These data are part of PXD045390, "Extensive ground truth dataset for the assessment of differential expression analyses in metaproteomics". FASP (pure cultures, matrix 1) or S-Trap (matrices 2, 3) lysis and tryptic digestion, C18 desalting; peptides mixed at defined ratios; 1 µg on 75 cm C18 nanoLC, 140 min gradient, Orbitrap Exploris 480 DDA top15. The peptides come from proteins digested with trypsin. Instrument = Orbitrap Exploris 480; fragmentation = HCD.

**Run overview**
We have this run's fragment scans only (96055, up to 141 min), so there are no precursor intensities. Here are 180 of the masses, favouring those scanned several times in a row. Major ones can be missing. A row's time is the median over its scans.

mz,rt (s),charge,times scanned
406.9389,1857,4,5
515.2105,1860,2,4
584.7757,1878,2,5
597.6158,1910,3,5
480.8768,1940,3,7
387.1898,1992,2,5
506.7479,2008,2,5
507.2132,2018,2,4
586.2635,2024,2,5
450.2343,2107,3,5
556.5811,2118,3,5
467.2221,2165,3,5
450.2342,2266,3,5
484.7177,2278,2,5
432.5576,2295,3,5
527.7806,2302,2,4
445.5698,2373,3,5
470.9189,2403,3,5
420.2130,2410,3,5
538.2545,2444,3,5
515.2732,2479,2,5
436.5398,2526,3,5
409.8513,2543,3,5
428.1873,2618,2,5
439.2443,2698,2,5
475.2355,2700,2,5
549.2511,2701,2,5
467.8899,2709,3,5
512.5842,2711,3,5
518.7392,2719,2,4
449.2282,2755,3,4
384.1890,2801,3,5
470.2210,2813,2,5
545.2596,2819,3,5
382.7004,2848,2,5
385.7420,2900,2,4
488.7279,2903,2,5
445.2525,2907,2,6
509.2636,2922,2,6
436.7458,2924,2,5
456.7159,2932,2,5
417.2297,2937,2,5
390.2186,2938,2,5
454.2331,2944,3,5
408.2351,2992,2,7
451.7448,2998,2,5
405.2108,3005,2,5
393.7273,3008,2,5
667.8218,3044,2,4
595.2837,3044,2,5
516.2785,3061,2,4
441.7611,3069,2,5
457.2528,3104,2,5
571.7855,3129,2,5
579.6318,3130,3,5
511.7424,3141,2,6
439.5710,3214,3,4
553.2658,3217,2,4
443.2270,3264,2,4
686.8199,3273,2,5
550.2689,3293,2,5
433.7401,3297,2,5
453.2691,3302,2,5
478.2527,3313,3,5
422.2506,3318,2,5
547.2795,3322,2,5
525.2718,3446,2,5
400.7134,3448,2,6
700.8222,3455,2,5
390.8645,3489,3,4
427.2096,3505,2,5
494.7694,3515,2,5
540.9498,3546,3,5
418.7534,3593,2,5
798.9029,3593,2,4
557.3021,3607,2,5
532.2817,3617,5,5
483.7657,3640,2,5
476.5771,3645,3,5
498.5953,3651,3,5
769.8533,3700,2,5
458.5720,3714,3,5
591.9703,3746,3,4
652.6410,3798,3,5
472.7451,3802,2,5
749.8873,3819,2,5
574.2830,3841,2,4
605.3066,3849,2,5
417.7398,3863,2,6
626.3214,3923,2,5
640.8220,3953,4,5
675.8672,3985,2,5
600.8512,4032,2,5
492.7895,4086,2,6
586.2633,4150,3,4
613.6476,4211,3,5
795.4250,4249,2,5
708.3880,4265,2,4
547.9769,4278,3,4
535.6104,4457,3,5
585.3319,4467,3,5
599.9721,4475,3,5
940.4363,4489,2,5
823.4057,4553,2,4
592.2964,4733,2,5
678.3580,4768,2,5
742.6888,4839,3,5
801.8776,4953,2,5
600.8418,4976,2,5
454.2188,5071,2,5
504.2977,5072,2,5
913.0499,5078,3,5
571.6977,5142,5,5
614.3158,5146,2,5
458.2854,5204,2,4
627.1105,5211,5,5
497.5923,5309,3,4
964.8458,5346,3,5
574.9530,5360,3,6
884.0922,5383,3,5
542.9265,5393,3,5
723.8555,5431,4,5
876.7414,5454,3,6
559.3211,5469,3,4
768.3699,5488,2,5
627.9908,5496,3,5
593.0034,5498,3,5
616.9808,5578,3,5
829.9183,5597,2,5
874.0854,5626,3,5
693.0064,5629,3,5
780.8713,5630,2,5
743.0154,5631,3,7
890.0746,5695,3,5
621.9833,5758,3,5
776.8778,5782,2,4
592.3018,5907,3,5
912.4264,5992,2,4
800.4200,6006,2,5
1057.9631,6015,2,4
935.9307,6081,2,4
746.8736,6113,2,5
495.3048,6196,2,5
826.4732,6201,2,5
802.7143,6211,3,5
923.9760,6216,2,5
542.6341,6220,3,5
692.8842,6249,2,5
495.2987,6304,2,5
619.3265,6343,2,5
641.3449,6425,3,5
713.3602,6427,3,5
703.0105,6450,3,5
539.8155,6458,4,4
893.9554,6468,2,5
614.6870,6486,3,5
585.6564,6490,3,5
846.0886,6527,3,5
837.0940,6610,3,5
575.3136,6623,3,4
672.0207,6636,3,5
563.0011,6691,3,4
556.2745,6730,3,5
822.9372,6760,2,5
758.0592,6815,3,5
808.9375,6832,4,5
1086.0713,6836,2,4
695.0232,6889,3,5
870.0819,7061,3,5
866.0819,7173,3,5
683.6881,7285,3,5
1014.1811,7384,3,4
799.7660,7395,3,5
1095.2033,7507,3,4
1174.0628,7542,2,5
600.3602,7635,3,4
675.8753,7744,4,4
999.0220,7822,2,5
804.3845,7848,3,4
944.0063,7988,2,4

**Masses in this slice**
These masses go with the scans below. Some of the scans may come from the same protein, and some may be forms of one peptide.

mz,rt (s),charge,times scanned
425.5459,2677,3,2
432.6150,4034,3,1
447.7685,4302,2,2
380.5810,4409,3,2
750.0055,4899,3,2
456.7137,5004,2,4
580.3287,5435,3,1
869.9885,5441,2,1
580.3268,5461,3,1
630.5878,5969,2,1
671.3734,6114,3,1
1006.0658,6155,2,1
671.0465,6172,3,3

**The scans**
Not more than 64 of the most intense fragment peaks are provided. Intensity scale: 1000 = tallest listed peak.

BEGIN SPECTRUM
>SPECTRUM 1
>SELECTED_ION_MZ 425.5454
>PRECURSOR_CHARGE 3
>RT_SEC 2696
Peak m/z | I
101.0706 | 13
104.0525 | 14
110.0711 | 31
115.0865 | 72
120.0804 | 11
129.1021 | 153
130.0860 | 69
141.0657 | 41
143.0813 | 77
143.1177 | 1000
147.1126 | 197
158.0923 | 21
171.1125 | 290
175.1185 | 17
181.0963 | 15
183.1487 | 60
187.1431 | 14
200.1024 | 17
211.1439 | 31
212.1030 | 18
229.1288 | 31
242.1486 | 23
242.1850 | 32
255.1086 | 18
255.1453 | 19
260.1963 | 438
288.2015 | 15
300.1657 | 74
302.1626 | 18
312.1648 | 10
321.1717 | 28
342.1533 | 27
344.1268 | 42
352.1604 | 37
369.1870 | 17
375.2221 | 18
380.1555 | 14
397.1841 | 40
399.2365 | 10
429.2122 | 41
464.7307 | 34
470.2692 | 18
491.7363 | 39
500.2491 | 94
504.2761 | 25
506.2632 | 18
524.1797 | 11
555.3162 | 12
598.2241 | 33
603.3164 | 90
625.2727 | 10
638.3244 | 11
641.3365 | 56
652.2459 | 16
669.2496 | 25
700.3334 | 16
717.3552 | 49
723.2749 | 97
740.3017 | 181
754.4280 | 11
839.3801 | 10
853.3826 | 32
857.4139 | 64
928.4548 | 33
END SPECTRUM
Peak annotations: none made
Peptide matches: unassigned

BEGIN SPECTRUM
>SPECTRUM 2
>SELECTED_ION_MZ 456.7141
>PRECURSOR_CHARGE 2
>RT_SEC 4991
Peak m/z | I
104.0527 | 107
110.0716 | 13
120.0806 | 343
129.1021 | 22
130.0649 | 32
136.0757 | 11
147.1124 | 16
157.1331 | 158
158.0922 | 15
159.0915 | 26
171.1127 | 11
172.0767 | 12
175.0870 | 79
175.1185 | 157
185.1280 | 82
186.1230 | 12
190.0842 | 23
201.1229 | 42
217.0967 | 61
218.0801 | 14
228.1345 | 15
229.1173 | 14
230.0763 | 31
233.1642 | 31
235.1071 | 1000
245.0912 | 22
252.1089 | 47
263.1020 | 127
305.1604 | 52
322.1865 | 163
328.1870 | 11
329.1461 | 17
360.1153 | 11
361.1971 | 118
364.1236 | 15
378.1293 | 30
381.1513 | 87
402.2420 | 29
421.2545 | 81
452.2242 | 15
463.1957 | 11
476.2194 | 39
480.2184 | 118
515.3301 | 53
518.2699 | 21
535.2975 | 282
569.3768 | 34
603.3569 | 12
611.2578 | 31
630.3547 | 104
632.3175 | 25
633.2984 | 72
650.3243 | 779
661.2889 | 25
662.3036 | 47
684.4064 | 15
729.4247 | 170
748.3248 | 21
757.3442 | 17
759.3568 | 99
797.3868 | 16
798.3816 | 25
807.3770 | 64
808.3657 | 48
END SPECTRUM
Peak annotations: {"imm F": 120.0806, "y(1)-NH3": 158.0922, "y(1)": 175.1185, "internal-DN": 230.0763, "a(2)": 235.1071, "b(2)-H2O": 245.0912, "b(2)": 263.1020, "y(2)-NH3": 305.1604, "y(2)": 322.1865, "internal-DNV": 329.1461, "b(3)-H2O": 360.1153, "b(3)": 378.1293, "y(3)": 421.2545, "y(4)-NH3": 518.2699, "y(4)": 535.2975, "y(5)-H2O": 632.3175, "y(5)-NH3": 633.2984, "y(5)": 650.3243, "y(6)": 797.3868}
Peptide matches:
#1 DFDNVFR, near certain
Protein: Glycosyltransferase (pssE, Q1MD34, Rhizobium johnstonii)

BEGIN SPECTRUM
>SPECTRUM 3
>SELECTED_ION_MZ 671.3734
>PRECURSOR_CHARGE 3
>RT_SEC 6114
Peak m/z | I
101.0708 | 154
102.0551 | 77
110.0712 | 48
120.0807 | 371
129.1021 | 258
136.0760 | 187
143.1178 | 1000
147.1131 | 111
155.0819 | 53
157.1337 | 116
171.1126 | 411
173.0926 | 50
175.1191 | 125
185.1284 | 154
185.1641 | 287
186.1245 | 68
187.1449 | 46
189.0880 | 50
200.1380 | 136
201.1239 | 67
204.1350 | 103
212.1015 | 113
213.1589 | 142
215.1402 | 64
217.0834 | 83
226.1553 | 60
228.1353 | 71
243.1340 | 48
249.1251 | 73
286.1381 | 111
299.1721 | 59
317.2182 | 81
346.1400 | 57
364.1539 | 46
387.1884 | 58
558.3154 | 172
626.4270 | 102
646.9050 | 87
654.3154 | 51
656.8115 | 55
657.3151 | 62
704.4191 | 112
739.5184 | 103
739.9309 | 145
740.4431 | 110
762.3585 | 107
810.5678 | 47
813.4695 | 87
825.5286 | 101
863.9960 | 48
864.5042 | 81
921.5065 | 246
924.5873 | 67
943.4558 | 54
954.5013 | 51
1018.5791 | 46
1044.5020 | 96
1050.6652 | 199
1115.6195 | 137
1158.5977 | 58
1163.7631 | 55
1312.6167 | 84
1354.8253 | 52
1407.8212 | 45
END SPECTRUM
Peak annotations: {"imm Q": 101.0708, "imm E": 102.0551, "imm F": 120.0807, "y(1)-H2O": 129.1021, "a(2)": 143.1178, "y(1)": 147.1131, "internal-LA-CO": 157.1337, "b(2)": 171.1126, "internal-LA": 185.1284, "internal-VL-CO": 185.1641, "y(2)-H2O": 186.1245, "internal-DT-CO": 189.0880, "y(2)": 204.1350, "internal-VL": 213.1589, "internal-EL-CO": 215.1402, "internal-DT": 217.0834, "internal-PK": 226.1553, "internal-EL": 243.1340, "internal-TF": 249.1251, "b(3)": 286.1381, "internal-QIG": 299.1721, "y(3)": 317.2182, "internal-DTF-H2O": 346.1400, "internal-DTF": 364.1539, "b(4)": 387.1884, "y(12)(2+)": 646.9050, "y(13)(2+)": 704.4191, "y(14)(2+)": 739.9309, "y(15)(2+)": 813.4695, "y(8)": 825.5286, "y(16)(2+)": 863.9960, "y(16)(2+) M+1": 864.5042, "y(17)(2+)": 921.5065, "y(10)": 1050.6652, "y(11)": 1163.7631, "y(13)": 1407.8212}
Peptide matches:
#1 AVDTFAN[Deamidated]ELPKPVLAQIGK, near certain
Protein: Glycosyltransferase (pssE, Q1MD34, Rhizobium johnstonii)

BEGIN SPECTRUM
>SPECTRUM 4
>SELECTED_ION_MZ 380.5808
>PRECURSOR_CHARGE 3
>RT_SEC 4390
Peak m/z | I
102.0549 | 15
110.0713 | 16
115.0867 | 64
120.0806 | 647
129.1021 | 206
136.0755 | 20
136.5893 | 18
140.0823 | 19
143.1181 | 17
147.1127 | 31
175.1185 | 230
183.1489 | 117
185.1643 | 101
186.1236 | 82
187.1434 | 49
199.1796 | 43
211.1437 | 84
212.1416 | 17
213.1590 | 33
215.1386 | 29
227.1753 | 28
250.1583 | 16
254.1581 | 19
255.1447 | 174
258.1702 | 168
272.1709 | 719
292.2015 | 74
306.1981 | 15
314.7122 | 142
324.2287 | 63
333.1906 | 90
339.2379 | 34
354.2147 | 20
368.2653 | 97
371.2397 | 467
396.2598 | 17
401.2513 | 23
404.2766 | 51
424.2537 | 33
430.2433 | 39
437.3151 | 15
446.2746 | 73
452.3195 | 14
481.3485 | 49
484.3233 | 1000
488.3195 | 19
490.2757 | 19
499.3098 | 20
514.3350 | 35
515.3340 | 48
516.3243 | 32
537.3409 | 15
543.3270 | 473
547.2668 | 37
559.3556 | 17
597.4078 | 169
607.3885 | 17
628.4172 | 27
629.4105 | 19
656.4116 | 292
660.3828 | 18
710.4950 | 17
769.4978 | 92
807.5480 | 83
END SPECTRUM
Peak annotations: {"imm F": 120.0806, "y(2)(2+)": 136.5893, "y(1)": 175.1185, "internal-PI-CO": 183.1489, "internal-LV-CO": 185.1643, "y(3)(2+)": 186.1236, "internal-II-CO": 199.1796, "internal-PI": 211.1437, "internal-LV": 213.1590, "internal-II": 227.1753, "y(2)-NH3": 255.1447, "y(2)": 272.1709, "internal-PII": 324.2287, "b(3)": 333.1906, "internal-KPI": 339.2379, "y(3)-NH3": 354.2147, "y(3)": 371.2397, "internal-GKPI": 396.2598, "y(7)(2+)": 404.2766, "b(4)": 430.2433, "internal-PIIL": 437.3151, "internal-KPII": 452.3195, "y(4)": 484.3233, "y(9)-NH3(2+)": 488.3195, "a(5)": 515.3340, "b(5)": 543.3270, "y(5)": 597.4078, "a(6)": 628.4172, "b(6)": 656.4116, "y(6)": 710.4950, "b(7)": 769.4978, "y(7)": 807.5480}
Peptide matches:
#1 FGKPIILVPR, near certain
Protein: Glycosyltransferase (pssE, Q1MD34, Rhizobium johnstonii)

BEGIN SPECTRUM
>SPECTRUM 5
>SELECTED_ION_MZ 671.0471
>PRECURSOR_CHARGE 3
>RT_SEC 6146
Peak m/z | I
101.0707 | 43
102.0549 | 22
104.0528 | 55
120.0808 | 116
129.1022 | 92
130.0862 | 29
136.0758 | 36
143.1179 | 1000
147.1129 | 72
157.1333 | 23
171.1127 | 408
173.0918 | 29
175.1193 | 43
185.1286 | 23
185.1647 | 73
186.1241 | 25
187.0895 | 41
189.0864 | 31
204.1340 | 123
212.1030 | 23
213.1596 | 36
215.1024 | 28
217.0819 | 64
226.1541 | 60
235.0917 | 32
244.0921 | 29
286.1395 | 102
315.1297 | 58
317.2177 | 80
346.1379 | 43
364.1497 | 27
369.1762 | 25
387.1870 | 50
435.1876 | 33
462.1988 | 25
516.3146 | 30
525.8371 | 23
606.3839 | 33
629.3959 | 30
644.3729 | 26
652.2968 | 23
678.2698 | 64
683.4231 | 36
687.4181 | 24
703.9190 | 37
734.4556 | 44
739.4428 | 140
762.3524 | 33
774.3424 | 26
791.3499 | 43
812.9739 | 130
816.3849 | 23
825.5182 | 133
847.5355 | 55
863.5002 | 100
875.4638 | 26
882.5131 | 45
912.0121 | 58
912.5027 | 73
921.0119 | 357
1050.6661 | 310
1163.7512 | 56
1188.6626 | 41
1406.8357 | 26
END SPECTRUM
Against scan 3, the neutral mass is about 0.98 Da lighter. The peaks in common include scan 3's b(3), b(4), y(1), y(2), y(3), y(8), y(10) and y(11). Moved by the same mass, divided by the ion's charge: scan 3's y(13) to 1406.8357, y(13)(2+) to 703.9190, y(14)(2+) to 739.4428, y(15)(2+) to 812.9739, y(16)(2+) to 863.5002.
Peak annotations: {"imm Q": 101.0707, "imm E": 102.0549, "imm F": 120.0808, "y(1)-H2O": 129.1022, "y(1)-NH3": 130.0862, "a(2)": 143.1179, "y(1)": 147.1129, "internal-LA-CO": 157.1333, "b(2)": 171.1127, "internal-LA": 185.1286, "internal-VL-CO": 185.1647, "y(2)-H2O": 186.1241, "internal-DT-CO": 189.0864, "y(2)": 204.1340, "internal-VL": 213.1596, "internal-VD": 215.1024, "internal-DT": 217.0819, "internal-PK": 226.1541, "internal-NE": 244.0921, "b(3)": 286.1395, "internal-ANE": 315.1297, "y(3)": 317.2177, "internal-DTF-H2O": 346.1379, "internal-DTF": 364.1497, "b(4)-H2O": 369.1762, "b(4)": 387.1870, "internal-DTFA": 435.1876, "internal-FANE": 462.1988, "y(5)": 516.3146, "y(10)(2+)": 525.8371, "y(6)": 629.3959, "y(13)(2+)": 703.9190, "y(14)(2+)": 739.4428, "y(15)(2+)": 812.9739, "y(8)": 825.5182, "y(16)(2+)": 863.5002, "y(17)-H2O(2+)": 912.0121, "y(17)-NH3(2+)": 912.5027, "y(17)(2+)": 921.0119, "y(10)": 1050.6661, "y(11)": 1163.7512, "y(13)": 1406.8357}
Peptide matches:
#1 AVDTFANELPKPVLAQIGK, near certain
Protein: Glycosyltransferase (pssE, Q1MD34, Rhizobium johnstonii)

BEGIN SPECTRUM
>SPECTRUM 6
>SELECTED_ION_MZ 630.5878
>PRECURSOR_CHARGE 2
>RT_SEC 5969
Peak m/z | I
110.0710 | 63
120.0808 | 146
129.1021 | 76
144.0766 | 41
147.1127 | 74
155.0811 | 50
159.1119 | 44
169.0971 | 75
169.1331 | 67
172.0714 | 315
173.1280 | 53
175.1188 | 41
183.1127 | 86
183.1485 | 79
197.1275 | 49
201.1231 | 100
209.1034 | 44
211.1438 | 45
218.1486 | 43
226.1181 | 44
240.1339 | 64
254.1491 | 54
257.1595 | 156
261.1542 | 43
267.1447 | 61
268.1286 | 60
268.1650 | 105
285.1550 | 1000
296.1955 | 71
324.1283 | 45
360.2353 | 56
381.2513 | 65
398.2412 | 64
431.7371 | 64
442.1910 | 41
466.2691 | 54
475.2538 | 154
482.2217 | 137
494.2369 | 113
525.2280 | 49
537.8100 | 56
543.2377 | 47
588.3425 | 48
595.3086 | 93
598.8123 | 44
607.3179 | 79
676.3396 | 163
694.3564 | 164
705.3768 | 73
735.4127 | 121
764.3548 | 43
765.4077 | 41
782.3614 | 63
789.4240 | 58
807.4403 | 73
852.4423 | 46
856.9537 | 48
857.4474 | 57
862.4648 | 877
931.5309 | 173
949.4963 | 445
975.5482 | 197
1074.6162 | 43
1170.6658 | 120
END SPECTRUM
Peak annotations: none made
Peptide matches: no reliable match
Several fragments fit a peptide of similar m/z: NGLIPAVIYGDK (2+), giving y(1) 147.1127, b(2) 172.0714, b(3) 285.1550, b(4) 398.2412, y(4) 482.2217, y(5) 595.3086, y(8) 862.4648, y(9) 975.5482

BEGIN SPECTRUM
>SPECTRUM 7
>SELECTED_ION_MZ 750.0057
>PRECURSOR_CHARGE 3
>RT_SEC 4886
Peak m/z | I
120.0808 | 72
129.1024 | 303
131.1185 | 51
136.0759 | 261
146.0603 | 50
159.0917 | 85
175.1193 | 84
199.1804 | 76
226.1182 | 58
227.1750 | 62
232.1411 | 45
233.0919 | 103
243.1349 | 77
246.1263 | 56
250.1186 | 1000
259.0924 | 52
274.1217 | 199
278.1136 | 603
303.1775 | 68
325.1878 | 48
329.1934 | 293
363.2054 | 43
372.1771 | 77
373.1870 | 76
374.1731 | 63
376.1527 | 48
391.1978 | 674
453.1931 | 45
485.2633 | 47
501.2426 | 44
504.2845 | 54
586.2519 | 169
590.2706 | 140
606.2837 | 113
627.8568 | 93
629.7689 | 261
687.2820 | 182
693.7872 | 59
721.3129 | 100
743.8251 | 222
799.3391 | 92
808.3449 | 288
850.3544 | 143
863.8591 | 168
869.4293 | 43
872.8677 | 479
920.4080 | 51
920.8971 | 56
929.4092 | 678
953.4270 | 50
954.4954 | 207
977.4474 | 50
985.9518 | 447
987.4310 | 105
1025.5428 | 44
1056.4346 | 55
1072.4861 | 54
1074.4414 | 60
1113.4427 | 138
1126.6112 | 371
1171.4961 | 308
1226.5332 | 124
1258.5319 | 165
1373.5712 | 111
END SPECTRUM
Peak annotations: {"imm Y": 136.0759, "y(1)": 175.1193, "internal-LL-CO": 199.1804, "internal-LL": 227.1750, "y(2)": 232.1411, "internal-LE": 243.1349, "a(2)": 250.1186, "internal-EE": 259.0924, "b(2)": 278.1136, "y(3)": 303.1775, "a(3)": 363.2054, "internal-LEE": 372.1771, "b(3)-H2O": 373.1870, "b(3)-NH3": 374.1731, "b(3)": 391.1978, "internal-LLEE": 485.2633, "y(5)-H2O": 501.2426, "b(4)": 504.2845, "y(11)(2+)": 586.2519, "y(6)": 606.2837, "y(12)(2+)": 629.7689, "y(13)(2+)": 687.2820, "y(7)": 721.3129, "y(14)(2+)": 743.8251, "y(15)-H2O(2+)": 799.3391, "y(15)(2+)": 808.3449, "y(8)": 850.3544, "y(16)-H2O(2+)": 863.8591, "y(16)(2+)": 872.8677, "y(17)-H2O(2+)": 920.4080, "y(17)-NH3(2+)": 920.8971, "y(17)(2+)": 929.4092, "y(18)(2+)": 985.9518, "y(10)-H2O": 1056.4346, "y(10)": 1074.4414, "y(11)": 1171.4961, "y(12)": 1258.5319}
Peptide matches:
#1 NYLLEELDSPSHEDSSEAGR, near certain
Protein: Glycosyltransferase (pssE, Q1MD34, Rhizobium johnstonii)

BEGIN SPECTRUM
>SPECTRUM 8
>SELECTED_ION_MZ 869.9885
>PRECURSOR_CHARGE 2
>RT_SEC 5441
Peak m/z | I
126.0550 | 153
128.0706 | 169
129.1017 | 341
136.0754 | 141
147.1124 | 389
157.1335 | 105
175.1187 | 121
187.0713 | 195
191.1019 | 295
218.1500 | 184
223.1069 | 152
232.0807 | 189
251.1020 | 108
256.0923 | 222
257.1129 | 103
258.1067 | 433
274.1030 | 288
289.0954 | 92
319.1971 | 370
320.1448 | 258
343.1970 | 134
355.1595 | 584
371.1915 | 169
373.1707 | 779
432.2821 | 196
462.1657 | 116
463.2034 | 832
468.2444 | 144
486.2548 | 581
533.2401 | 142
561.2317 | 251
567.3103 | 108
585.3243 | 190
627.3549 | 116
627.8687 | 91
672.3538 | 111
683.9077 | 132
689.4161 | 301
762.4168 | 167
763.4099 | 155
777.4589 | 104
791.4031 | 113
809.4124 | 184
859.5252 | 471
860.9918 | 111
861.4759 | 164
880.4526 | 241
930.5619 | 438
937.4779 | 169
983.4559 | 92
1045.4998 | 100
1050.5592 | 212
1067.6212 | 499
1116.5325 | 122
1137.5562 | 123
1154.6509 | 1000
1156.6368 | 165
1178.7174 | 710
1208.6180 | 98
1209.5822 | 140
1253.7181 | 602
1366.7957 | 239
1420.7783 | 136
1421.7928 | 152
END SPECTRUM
Peak annotations: {"y(1)-H2O": 129.1017, "y(1)": 147.1124, "b(2)": 187.0713, "y(2)": 218.1500, "b(3)-H2O": 256.0923, "b(3)": 274.1030, "y(3)": 319.1971, "b(4)-H2O": 355.1595, "b(4)": 373.1707, "y(4)": 432.2821, "b(5)-H2O": 468.2444, "b(5)": 486.2548, "b(6)-H2O": 567.3103, "b(6)": 585.3243, "b(7)": 672.3538, "y(14)(2+)": 683.9077, "y(7)": 689.4161, "b(8)-H2O": 791.4031, "b(8)": 809.4124, "y(9)": 859.5252, "precursor-H2O(2+)": 860.9918, "precursor-NH3(2+)": 861.4759, "b(9)": 880.4526, "y(10)": 930.5619, "b(10)": 937.4779, "b(11)": 1050.5592, "y(11)": 1067.6212, "y(12)": 1154.6509, "b(13)": 1208.6180, "y(13)": 1253.7181, "y(14)": 1366.7957, "b(15)": 1420.7783, "b(15) M+1": 1421.7928}
Peptide matches:
#1 DASVIVSHAGIGTVLTAK, near certain
Protein: Glycosyltransferase (pssE, Q1MD34, Rhizobium johnstonii)

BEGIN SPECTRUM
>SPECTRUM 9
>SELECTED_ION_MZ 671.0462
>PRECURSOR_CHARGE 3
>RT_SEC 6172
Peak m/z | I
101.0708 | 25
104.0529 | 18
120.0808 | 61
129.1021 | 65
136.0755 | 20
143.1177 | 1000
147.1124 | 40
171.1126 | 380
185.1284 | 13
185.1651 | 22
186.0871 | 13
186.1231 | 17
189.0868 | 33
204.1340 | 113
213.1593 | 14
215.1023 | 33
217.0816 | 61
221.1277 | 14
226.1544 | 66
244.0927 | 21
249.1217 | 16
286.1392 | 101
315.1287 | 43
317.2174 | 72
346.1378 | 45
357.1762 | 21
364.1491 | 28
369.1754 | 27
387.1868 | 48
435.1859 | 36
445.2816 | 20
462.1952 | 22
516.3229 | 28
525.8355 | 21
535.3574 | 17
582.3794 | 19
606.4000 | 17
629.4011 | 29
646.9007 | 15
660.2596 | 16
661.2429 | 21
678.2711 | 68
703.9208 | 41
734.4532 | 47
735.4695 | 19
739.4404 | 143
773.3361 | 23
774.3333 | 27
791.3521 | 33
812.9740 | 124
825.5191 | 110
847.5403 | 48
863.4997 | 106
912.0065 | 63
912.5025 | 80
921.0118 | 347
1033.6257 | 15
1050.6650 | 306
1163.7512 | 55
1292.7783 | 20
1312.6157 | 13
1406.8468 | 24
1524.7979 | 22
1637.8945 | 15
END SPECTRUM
The same precursor as scan 5 and at about the same time. Recurring here: scan 5's y(10)(2+), y(11), y(13), y(13)(2+), y(14)(2+), y(15)(2+), y(16)(2+) and y(17)(2+).
Peak annotations: {"imm Q": 101.0708, "imm F": 120.0808, "y(1)-H2O": 129.1021, "a(2)": 143.1177, "y(1)": 147.1124, "b(2)": 171.1126, "internal-LA": 185.1284, "internal-VL-CO": 185.1651, "internal-AN": 186.0871, "y(2)-H2O": 186.1231, "internal-DT-CO": 189.0868, "y(2)": 204.1340, "internal-VL": 213.1593, "internal-VD": 215.1023, "internal-DT": 217.0816, "internal-TF-CO": 221.1277, "internal-PK": 226.1544, "internal-NE": 244.0927, "internal-TF": 249.1217, "b(3)": 286.1392, "internal-ANE": 315.1287, "y(3)": 317.2174, "internal-DTF-H2O": 346.1378, "internal-NEL": 357.1762, "internal-DTF": 364.1491, "b(4)-H2O": 369.1754, "b(4)": 387.1868, "internal-DTFA": 435.1859, "y(4)": 445.2816, "internal-FANE": 462.1952, "y(10)(2+)": 525.8355, "internal-PKPVL": 535.3574, "y(11)(2+)": 582.3794, "internal-PKPVLA": 606.4000, "y(6)": 629.4011, "y(12)(2+)": 646.9007, "y(13)(2+)": 703.9208, "y(14)(2+)": 739.4404, "y(15)(2+)": 812.9740, "y(8)": 825.5191, "y(16)(2+)": 863.4997, "y(17)-H2O(2+)": 912.0065, "y(17)-NH3(2+)": 912.5025, "y(17)(2+)": 921.0118, "y(10)": 1050.6650, "y(11)": 1163.7512, "y(13)": 1406.8468}
Peptide matches:
#1 AVDTFANELPKPVLAQIGK, near certain
Protein: Glycosyltransferase (pssE, Q1MD34, Rhizobium johnstonii)

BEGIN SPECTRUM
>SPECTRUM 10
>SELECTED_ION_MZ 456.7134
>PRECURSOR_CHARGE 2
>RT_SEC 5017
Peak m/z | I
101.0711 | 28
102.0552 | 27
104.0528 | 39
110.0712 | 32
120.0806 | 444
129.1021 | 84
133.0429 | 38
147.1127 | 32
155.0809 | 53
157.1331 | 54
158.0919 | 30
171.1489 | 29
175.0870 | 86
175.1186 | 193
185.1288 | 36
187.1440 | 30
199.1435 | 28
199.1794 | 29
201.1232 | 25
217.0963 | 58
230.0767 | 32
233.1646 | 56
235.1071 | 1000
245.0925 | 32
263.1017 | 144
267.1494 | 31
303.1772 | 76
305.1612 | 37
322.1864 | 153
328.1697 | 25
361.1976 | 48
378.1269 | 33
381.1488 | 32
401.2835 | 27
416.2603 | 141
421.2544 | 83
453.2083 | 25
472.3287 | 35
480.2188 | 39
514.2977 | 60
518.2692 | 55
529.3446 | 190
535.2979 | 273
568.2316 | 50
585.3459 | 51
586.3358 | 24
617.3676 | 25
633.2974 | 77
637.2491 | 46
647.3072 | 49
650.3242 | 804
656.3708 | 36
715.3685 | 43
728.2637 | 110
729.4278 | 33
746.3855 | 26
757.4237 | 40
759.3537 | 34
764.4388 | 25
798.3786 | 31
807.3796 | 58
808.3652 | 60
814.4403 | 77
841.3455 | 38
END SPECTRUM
The same precursor as scan 2 and at about the same time. Shared peaks include scan 2's b(2), b(3), y(1), y(2), y(3), y(4) and y(5).
Peak annotations: {"imm F": 120.0806, "y(1)-NH3": 158.0919, "y(1)": 175.1186, "internal-DN": 230.0767, "a(2)": 235.1071, "b(2)-H2O": 245.0925, "b(2)": 263.1017, "y(2)-NH3": 305.1612, "y(2)": 322.1864, "b(3)": 378.1269, "y(3)": 421.2544, "y(4)-NH3": 518.2692, "y(4)": 535.2979, "y(5)-NH3": 633.2974, "y(5)": 650.3242}
Peptide matches:
#1 DFDNVFR, near certain
Protein: Glycosyltransferase (pssE, Q1MD34, Rhizobium johnstonii)
Probable second peptide in the scan: HSDLDC[Carbamidomethyl]ILLAGR (3+), giving y(3) 303.1772, y(4) 416.2603, b(4) 453.2083, y(5) 529.3446, b(5) 568.2316, b(6) 728.2637, b(7) 841.3455

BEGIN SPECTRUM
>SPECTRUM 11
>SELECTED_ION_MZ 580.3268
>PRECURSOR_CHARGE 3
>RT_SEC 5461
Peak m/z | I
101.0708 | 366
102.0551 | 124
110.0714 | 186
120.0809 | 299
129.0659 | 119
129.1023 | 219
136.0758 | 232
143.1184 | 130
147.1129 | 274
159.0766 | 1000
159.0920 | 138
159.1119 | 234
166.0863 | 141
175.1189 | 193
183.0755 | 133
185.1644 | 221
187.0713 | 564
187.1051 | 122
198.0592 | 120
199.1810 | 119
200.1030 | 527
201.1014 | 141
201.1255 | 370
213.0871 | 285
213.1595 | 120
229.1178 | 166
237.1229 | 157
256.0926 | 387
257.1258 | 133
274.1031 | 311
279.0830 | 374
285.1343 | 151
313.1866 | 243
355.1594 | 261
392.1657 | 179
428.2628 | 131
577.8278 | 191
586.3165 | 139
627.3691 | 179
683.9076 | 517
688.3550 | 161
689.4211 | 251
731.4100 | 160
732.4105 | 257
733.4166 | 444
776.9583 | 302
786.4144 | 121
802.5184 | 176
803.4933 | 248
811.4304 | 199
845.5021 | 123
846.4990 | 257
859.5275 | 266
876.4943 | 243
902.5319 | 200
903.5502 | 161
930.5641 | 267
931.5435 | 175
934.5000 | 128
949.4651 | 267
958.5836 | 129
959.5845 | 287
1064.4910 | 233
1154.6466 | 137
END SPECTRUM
Same neutral mass as scan 8, at another charge and at about the same time. Recurring here: scan 8's b(2), b(3), y(1), y(7), y(9), y(10), y(12) and y(14)(2+).
Peak annotations: {"imm H": 110.0714, "y(1)-H2O": 129.1023, "y(1)": 147.1129, "a(2)": 159.0766, "b(2)": 187.0713, "y(2)-NH3": 201.1255, "b(3)-H2O": 256.0926, "b(3)": 274.1031, "b(4)-H2O": 355.1594, "y(12)(2+)": 577.8278, "y(13)(2+)": 627.3691, "y(14)(2+)": 683.9076, "y(7)": 689.4211, "y(16)(2+)": 776.9583, "y(9)": 859.5275, "y(10)": 930.5641, "y(12)": 1154.6466}
Peptide matches:
#1 DASVIVSHAGIGTVLTAK, near certain
Protein: Glycosyltransferase (pssE, Q1MD34, Rhizobium johnstonii)

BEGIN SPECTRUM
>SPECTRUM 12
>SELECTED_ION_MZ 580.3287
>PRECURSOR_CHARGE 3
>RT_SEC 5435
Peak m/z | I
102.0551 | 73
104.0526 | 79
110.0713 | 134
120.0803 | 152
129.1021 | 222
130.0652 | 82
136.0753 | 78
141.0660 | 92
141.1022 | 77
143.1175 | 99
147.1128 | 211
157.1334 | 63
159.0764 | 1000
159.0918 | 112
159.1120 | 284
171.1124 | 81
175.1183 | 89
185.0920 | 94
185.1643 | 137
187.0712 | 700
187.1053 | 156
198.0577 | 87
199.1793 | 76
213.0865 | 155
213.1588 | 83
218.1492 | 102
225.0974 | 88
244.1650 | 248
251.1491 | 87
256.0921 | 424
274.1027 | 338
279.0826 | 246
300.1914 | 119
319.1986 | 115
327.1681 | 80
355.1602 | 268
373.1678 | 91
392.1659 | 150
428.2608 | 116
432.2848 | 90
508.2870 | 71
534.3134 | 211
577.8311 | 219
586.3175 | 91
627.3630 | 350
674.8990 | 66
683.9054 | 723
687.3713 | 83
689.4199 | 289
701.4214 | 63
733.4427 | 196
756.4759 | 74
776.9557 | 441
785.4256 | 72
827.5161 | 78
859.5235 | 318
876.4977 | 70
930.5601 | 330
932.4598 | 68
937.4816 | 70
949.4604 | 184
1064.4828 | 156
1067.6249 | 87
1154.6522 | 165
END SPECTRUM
The same neutral mass as scan 8, at another charge and at about the same time. Recurring here: that scan's y(3), y(4), y(7), y(9), y(10), y(11), y(12) and y(14)(2+).
Peak annotations: {"imm H": 110.0713, "y(1)-H2O": 129.1021, "internal-GI-CO": 143.1175, "y(1)": 147.1128, "a(2)": 159.0764, "internal-GI": 171.1124, "internal-VI-CO": 185.1643, "b(2)": 187.0712, "internal-VI": 213.1588, "y(2)": 218.1492, "internal-SH": 225.0974, "b(3)-H2O": 256.0921, "b(3)": 274.1027, "internal-SVI": 300.1914, "y(3)": 319.1986, "b(4)-H2O": 355.1602, "b(4)": 373.1678, "y(4)": 432.2848, "y(11)(2+)": 534.3134, "y(12)(2+)": 577.8311, "y(13)(2+)": 627.3630, "y(14)-H2O(2+)": 674.8990, "y(14)(2+)": 683.9054, "y(7)": 689.4199, "y(15)(2+)": 733.4427, "y(16)(2+)": 776.9557, "y(9)": 859.5235, "y(10)": 930.5601, "b(10)": 937.4816, "y(11)": 1067.6249, "y(12)": 1154.6522}
Peptide matches:
#1 DASVIVSHAGIGTVLTAK, near certain
Protein: Glycosyltransferase (pssE, Q1MD34, Rhizobium johnstonii)

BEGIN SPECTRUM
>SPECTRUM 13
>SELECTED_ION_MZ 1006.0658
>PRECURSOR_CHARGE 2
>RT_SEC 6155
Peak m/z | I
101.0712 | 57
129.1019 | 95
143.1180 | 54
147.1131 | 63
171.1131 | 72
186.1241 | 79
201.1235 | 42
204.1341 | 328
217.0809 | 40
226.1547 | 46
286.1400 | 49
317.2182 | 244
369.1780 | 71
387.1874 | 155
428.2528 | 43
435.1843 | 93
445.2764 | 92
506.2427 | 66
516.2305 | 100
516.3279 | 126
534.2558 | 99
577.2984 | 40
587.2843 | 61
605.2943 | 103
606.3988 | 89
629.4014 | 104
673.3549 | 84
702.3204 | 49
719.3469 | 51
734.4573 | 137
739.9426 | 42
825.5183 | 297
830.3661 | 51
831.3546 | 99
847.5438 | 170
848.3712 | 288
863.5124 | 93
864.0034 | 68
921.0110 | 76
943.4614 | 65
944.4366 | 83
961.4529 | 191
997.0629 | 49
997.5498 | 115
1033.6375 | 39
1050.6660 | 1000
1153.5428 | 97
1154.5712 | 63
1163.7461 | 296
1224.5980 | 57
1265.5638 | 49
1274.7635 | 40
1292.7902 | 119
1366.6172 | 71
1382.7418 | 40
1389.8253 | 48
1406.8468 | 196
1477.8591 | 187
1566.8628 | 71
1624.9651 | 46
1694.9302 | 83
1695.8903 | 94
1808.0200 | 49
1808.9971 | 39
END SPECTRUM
Same neutral mass as scan 9, at another charge and at about the same time. Recurring here: that scan's y(4), y(6), y(8), y(10), y(11), y(13), y(16)(2+) and y(17)(2+).
Peak annotations: {"imm Q": 101.0712, "y(1)-H2O": 129.1019, "a(2)": 143.1180, "y(1)": 147.1131, "b(2)": 171.1131, "y(2)-H2O": 186.1241, "y(2)": 204.1341, "internal-DT": 217.0809, "internal-PK": 226.1547, "b(3)": 286.1400, "y(3)": 317.2182, "b(4)-H2O": 369.1780, "b(4)": 387.1874, "y(4)-NH3": 428.2528, "internal-DTFA": 435.1843, "y(4)": 445.2764, "b(5)": 534.2558, "a(6)": 577.2984, "b(6)-H2O": 587.2843, "b(6)": 605.2943, "internal-PKPVLA": 606.3988, "y(6)": 629.4014, "b(7)-NH3": 702.3204, "b(7)": 719.3469, "y(8)": 825.5183, "b(8)-H2O": 830.3661, "b(8)-NH3": 831.3546, "b(8)": 848.3712, "y(16)(2+)": 863.5124, "y(17)(2+)": 921.0110, "b(9)-H2O": 943.4614, "b(9)-NH3": 944.4366, "b(9)": 961.4529, "precursor-H2O(2+)": 997.0629, "precursor-NH3(2+)": 997.5498, "y(10)-NH3": 1033.6375, "y(10)": 1050.6660, "y(11)": 1163.7461, "y(12)-H2O": 1274.7635, "y(12)": 1292.7902, "b(13)": 1382.7418, "y(13)-NH3": 1389.8253, "y(13)": 1406.8468, "y(14)": 1477.8591, "b(15)": 1566.8628, "y(15)": 1624.9651, "b(16)": 1694.9302, "b(17)": 1808.0200}
Peptide matches:
#1 AVDTFANELPKPVLAQIGK, near certain
Protein: Glycosyltransferase (pssE, Q1MD34, Rhizobium johnstonii)

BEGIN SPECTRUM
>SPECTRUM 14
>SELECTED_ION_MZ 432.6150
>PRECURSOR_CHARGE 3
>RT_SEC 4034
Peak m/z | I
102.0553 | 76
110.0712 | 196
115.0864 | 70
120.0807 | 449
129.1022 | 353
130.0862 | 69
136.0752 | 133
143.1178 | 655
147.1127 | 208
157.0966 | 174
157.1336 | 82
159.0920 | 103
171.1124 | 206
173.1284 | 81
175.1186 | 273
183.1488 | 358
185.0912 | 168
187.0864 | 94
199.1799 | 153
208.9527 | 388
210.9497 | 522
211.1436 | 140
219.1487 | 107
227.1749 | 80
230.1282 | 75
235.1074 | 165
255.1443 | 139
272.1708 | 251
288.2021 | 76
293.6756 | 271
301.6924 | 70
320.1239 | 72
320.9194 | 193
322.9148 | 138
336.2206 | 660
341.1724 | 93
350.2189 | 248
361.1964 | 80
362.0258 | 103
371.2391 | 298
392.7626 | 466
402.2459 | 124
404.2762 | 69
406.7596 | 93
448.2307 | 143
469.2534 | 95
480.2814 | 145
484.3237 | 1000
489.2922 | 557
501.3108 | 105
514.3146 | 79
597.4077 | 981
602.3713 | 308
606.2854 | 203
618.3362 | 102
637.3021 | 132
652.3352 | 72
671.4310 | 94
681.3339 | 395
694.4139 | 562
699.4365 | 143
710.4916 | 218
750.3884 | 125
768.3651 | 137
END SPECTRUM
Against scan 4, the neutral mass is about 156.10 Da heavier. Shared peaks include that scan's y(1), y(2), y(3), y(4), y(5), y(6) and y(7)(2+). Moved by the same mass: that scan's b(3) to 489.2922 (b(4) here).
Peak annotations: {"imm F": 120.0807, "y(1)": 175.1186, "y(2)-NH3": 255.1443, "y(2)": 272.1708, "b(5)(2+)": 293.6756, "b(6)(2+)": 350.2189, "b(3)": 361.1964, "y(3)": 371.2391, "y(7)(2+)": 404.2762, "b(7)(2+)": 406.7596, "y(4)": 484.3237, "b(4)": 489.2922, "y(5)": 597.4077, "y(6)": 710.4916}
Peptide matches:
#1 RFGKPIILVPR, near certain
Protein: Glycosyltransferase (pssE, Q1MD34, Rhizobium johnstonii)

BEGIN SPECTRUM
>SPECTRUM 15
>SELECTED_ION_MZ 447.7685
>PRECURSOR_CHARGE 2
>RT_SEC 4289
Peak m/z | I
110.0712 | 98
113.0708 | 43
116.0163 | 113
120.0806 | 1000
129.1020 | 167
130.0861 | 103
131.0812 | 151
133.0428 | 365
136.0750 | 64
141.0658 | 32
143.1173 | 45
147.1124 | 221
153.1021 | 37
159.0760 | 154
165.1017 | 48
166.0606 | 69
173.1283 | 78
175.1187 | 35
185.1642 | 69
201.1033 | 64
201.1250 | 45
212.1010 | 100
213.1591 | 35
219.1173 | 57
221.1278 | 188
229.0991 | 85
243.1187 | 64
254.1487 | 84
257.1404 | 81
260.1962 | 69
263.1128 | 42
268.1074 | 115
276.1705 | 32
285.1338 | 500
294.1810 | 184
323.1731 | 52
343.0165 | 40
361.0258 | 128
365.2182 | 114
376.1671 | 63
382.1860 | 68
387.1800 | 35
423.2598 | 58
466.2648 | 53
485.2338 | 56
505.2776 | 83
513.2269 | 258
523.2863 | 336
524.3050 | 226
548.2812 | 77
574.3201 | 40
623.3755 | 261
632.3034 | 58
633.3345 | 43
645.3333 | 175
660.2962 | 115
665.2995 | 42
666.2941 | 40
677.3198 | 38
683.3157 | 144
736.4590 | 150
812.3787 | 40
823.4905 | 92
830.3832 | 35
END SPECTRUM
Peak annotations: {"y(1)-H2O": 129.1020, "y(1)-NH3": 130.0861, "a(2)": 131.0812, "imm Y": 136.0750, "b(2)-H2O": 141.0658, "y(1)": 147.1124, "b(2)": 159.0760, "b(3)-H2O": 254.1487, "y(2)": 260.1962, "y(3)": 423.2598, "y(4)": 524.3050, "y(5)": 623.3755, "y(6)": 736.4590, "y(7)": 823.4905}
Peptide matches:
#1 ASLVTYLK, near certain
Protein: Glycosyltransferase (pssE, Q1MD34, Rhizobium johnstonii)
Probable second peptide in the scan: FHPMFC[Carbamidomethyl]GTAFK (3+), giving b(2) 285.1338, y(2) 294.1810, y(3) 365.2182, b(3) 382.1860, y(4) 466.2648, b(4) 513.2269, y(5) 523.2863, b(5) 660.2962, y(6) 683.3157, y(7) 830.3832

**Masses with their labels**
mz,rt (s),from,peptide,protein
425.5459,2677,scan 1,no label,-
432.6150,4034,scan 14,RFGKPIILVPR,pssE
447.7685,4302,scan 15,ASLVTYLK,pssE
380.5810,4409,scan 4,FGKPIILVPR,pssE
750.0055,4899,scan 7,NYLLEELDSPSHEDSSEAGR,pssE
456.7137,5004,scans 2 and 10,DFDNVFR,pssE
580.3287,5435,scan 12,DASVIVSHAGIGTVLTAK,pssE
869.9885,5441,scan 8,DASVIVSHAGIGTVLTAK,pssE
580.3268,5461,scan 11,DASVIVSHAGIGTVLTAK,pssE
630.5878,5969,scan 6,no label,-
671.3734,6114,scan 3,AVDTFAN[Deamidated]ELPKPVLAQIGK,pssE
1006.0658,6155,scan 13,AVDTFANELPKPVLAQIGK,pssE
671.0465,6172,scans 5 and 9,AVDTFANELPKPVLAQIGK,pssE

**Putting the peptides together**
- Scans 2, 3, 4, 5, 7, 8, 9, 10, 11, 12, 13, 14 and 15: 7 peptides of Glycosyltransferase (pssE, Q1MD34, Rhizobium johnstonii). These scans cover residues 18-36, 54-89 and 125-152 of its 158 residues.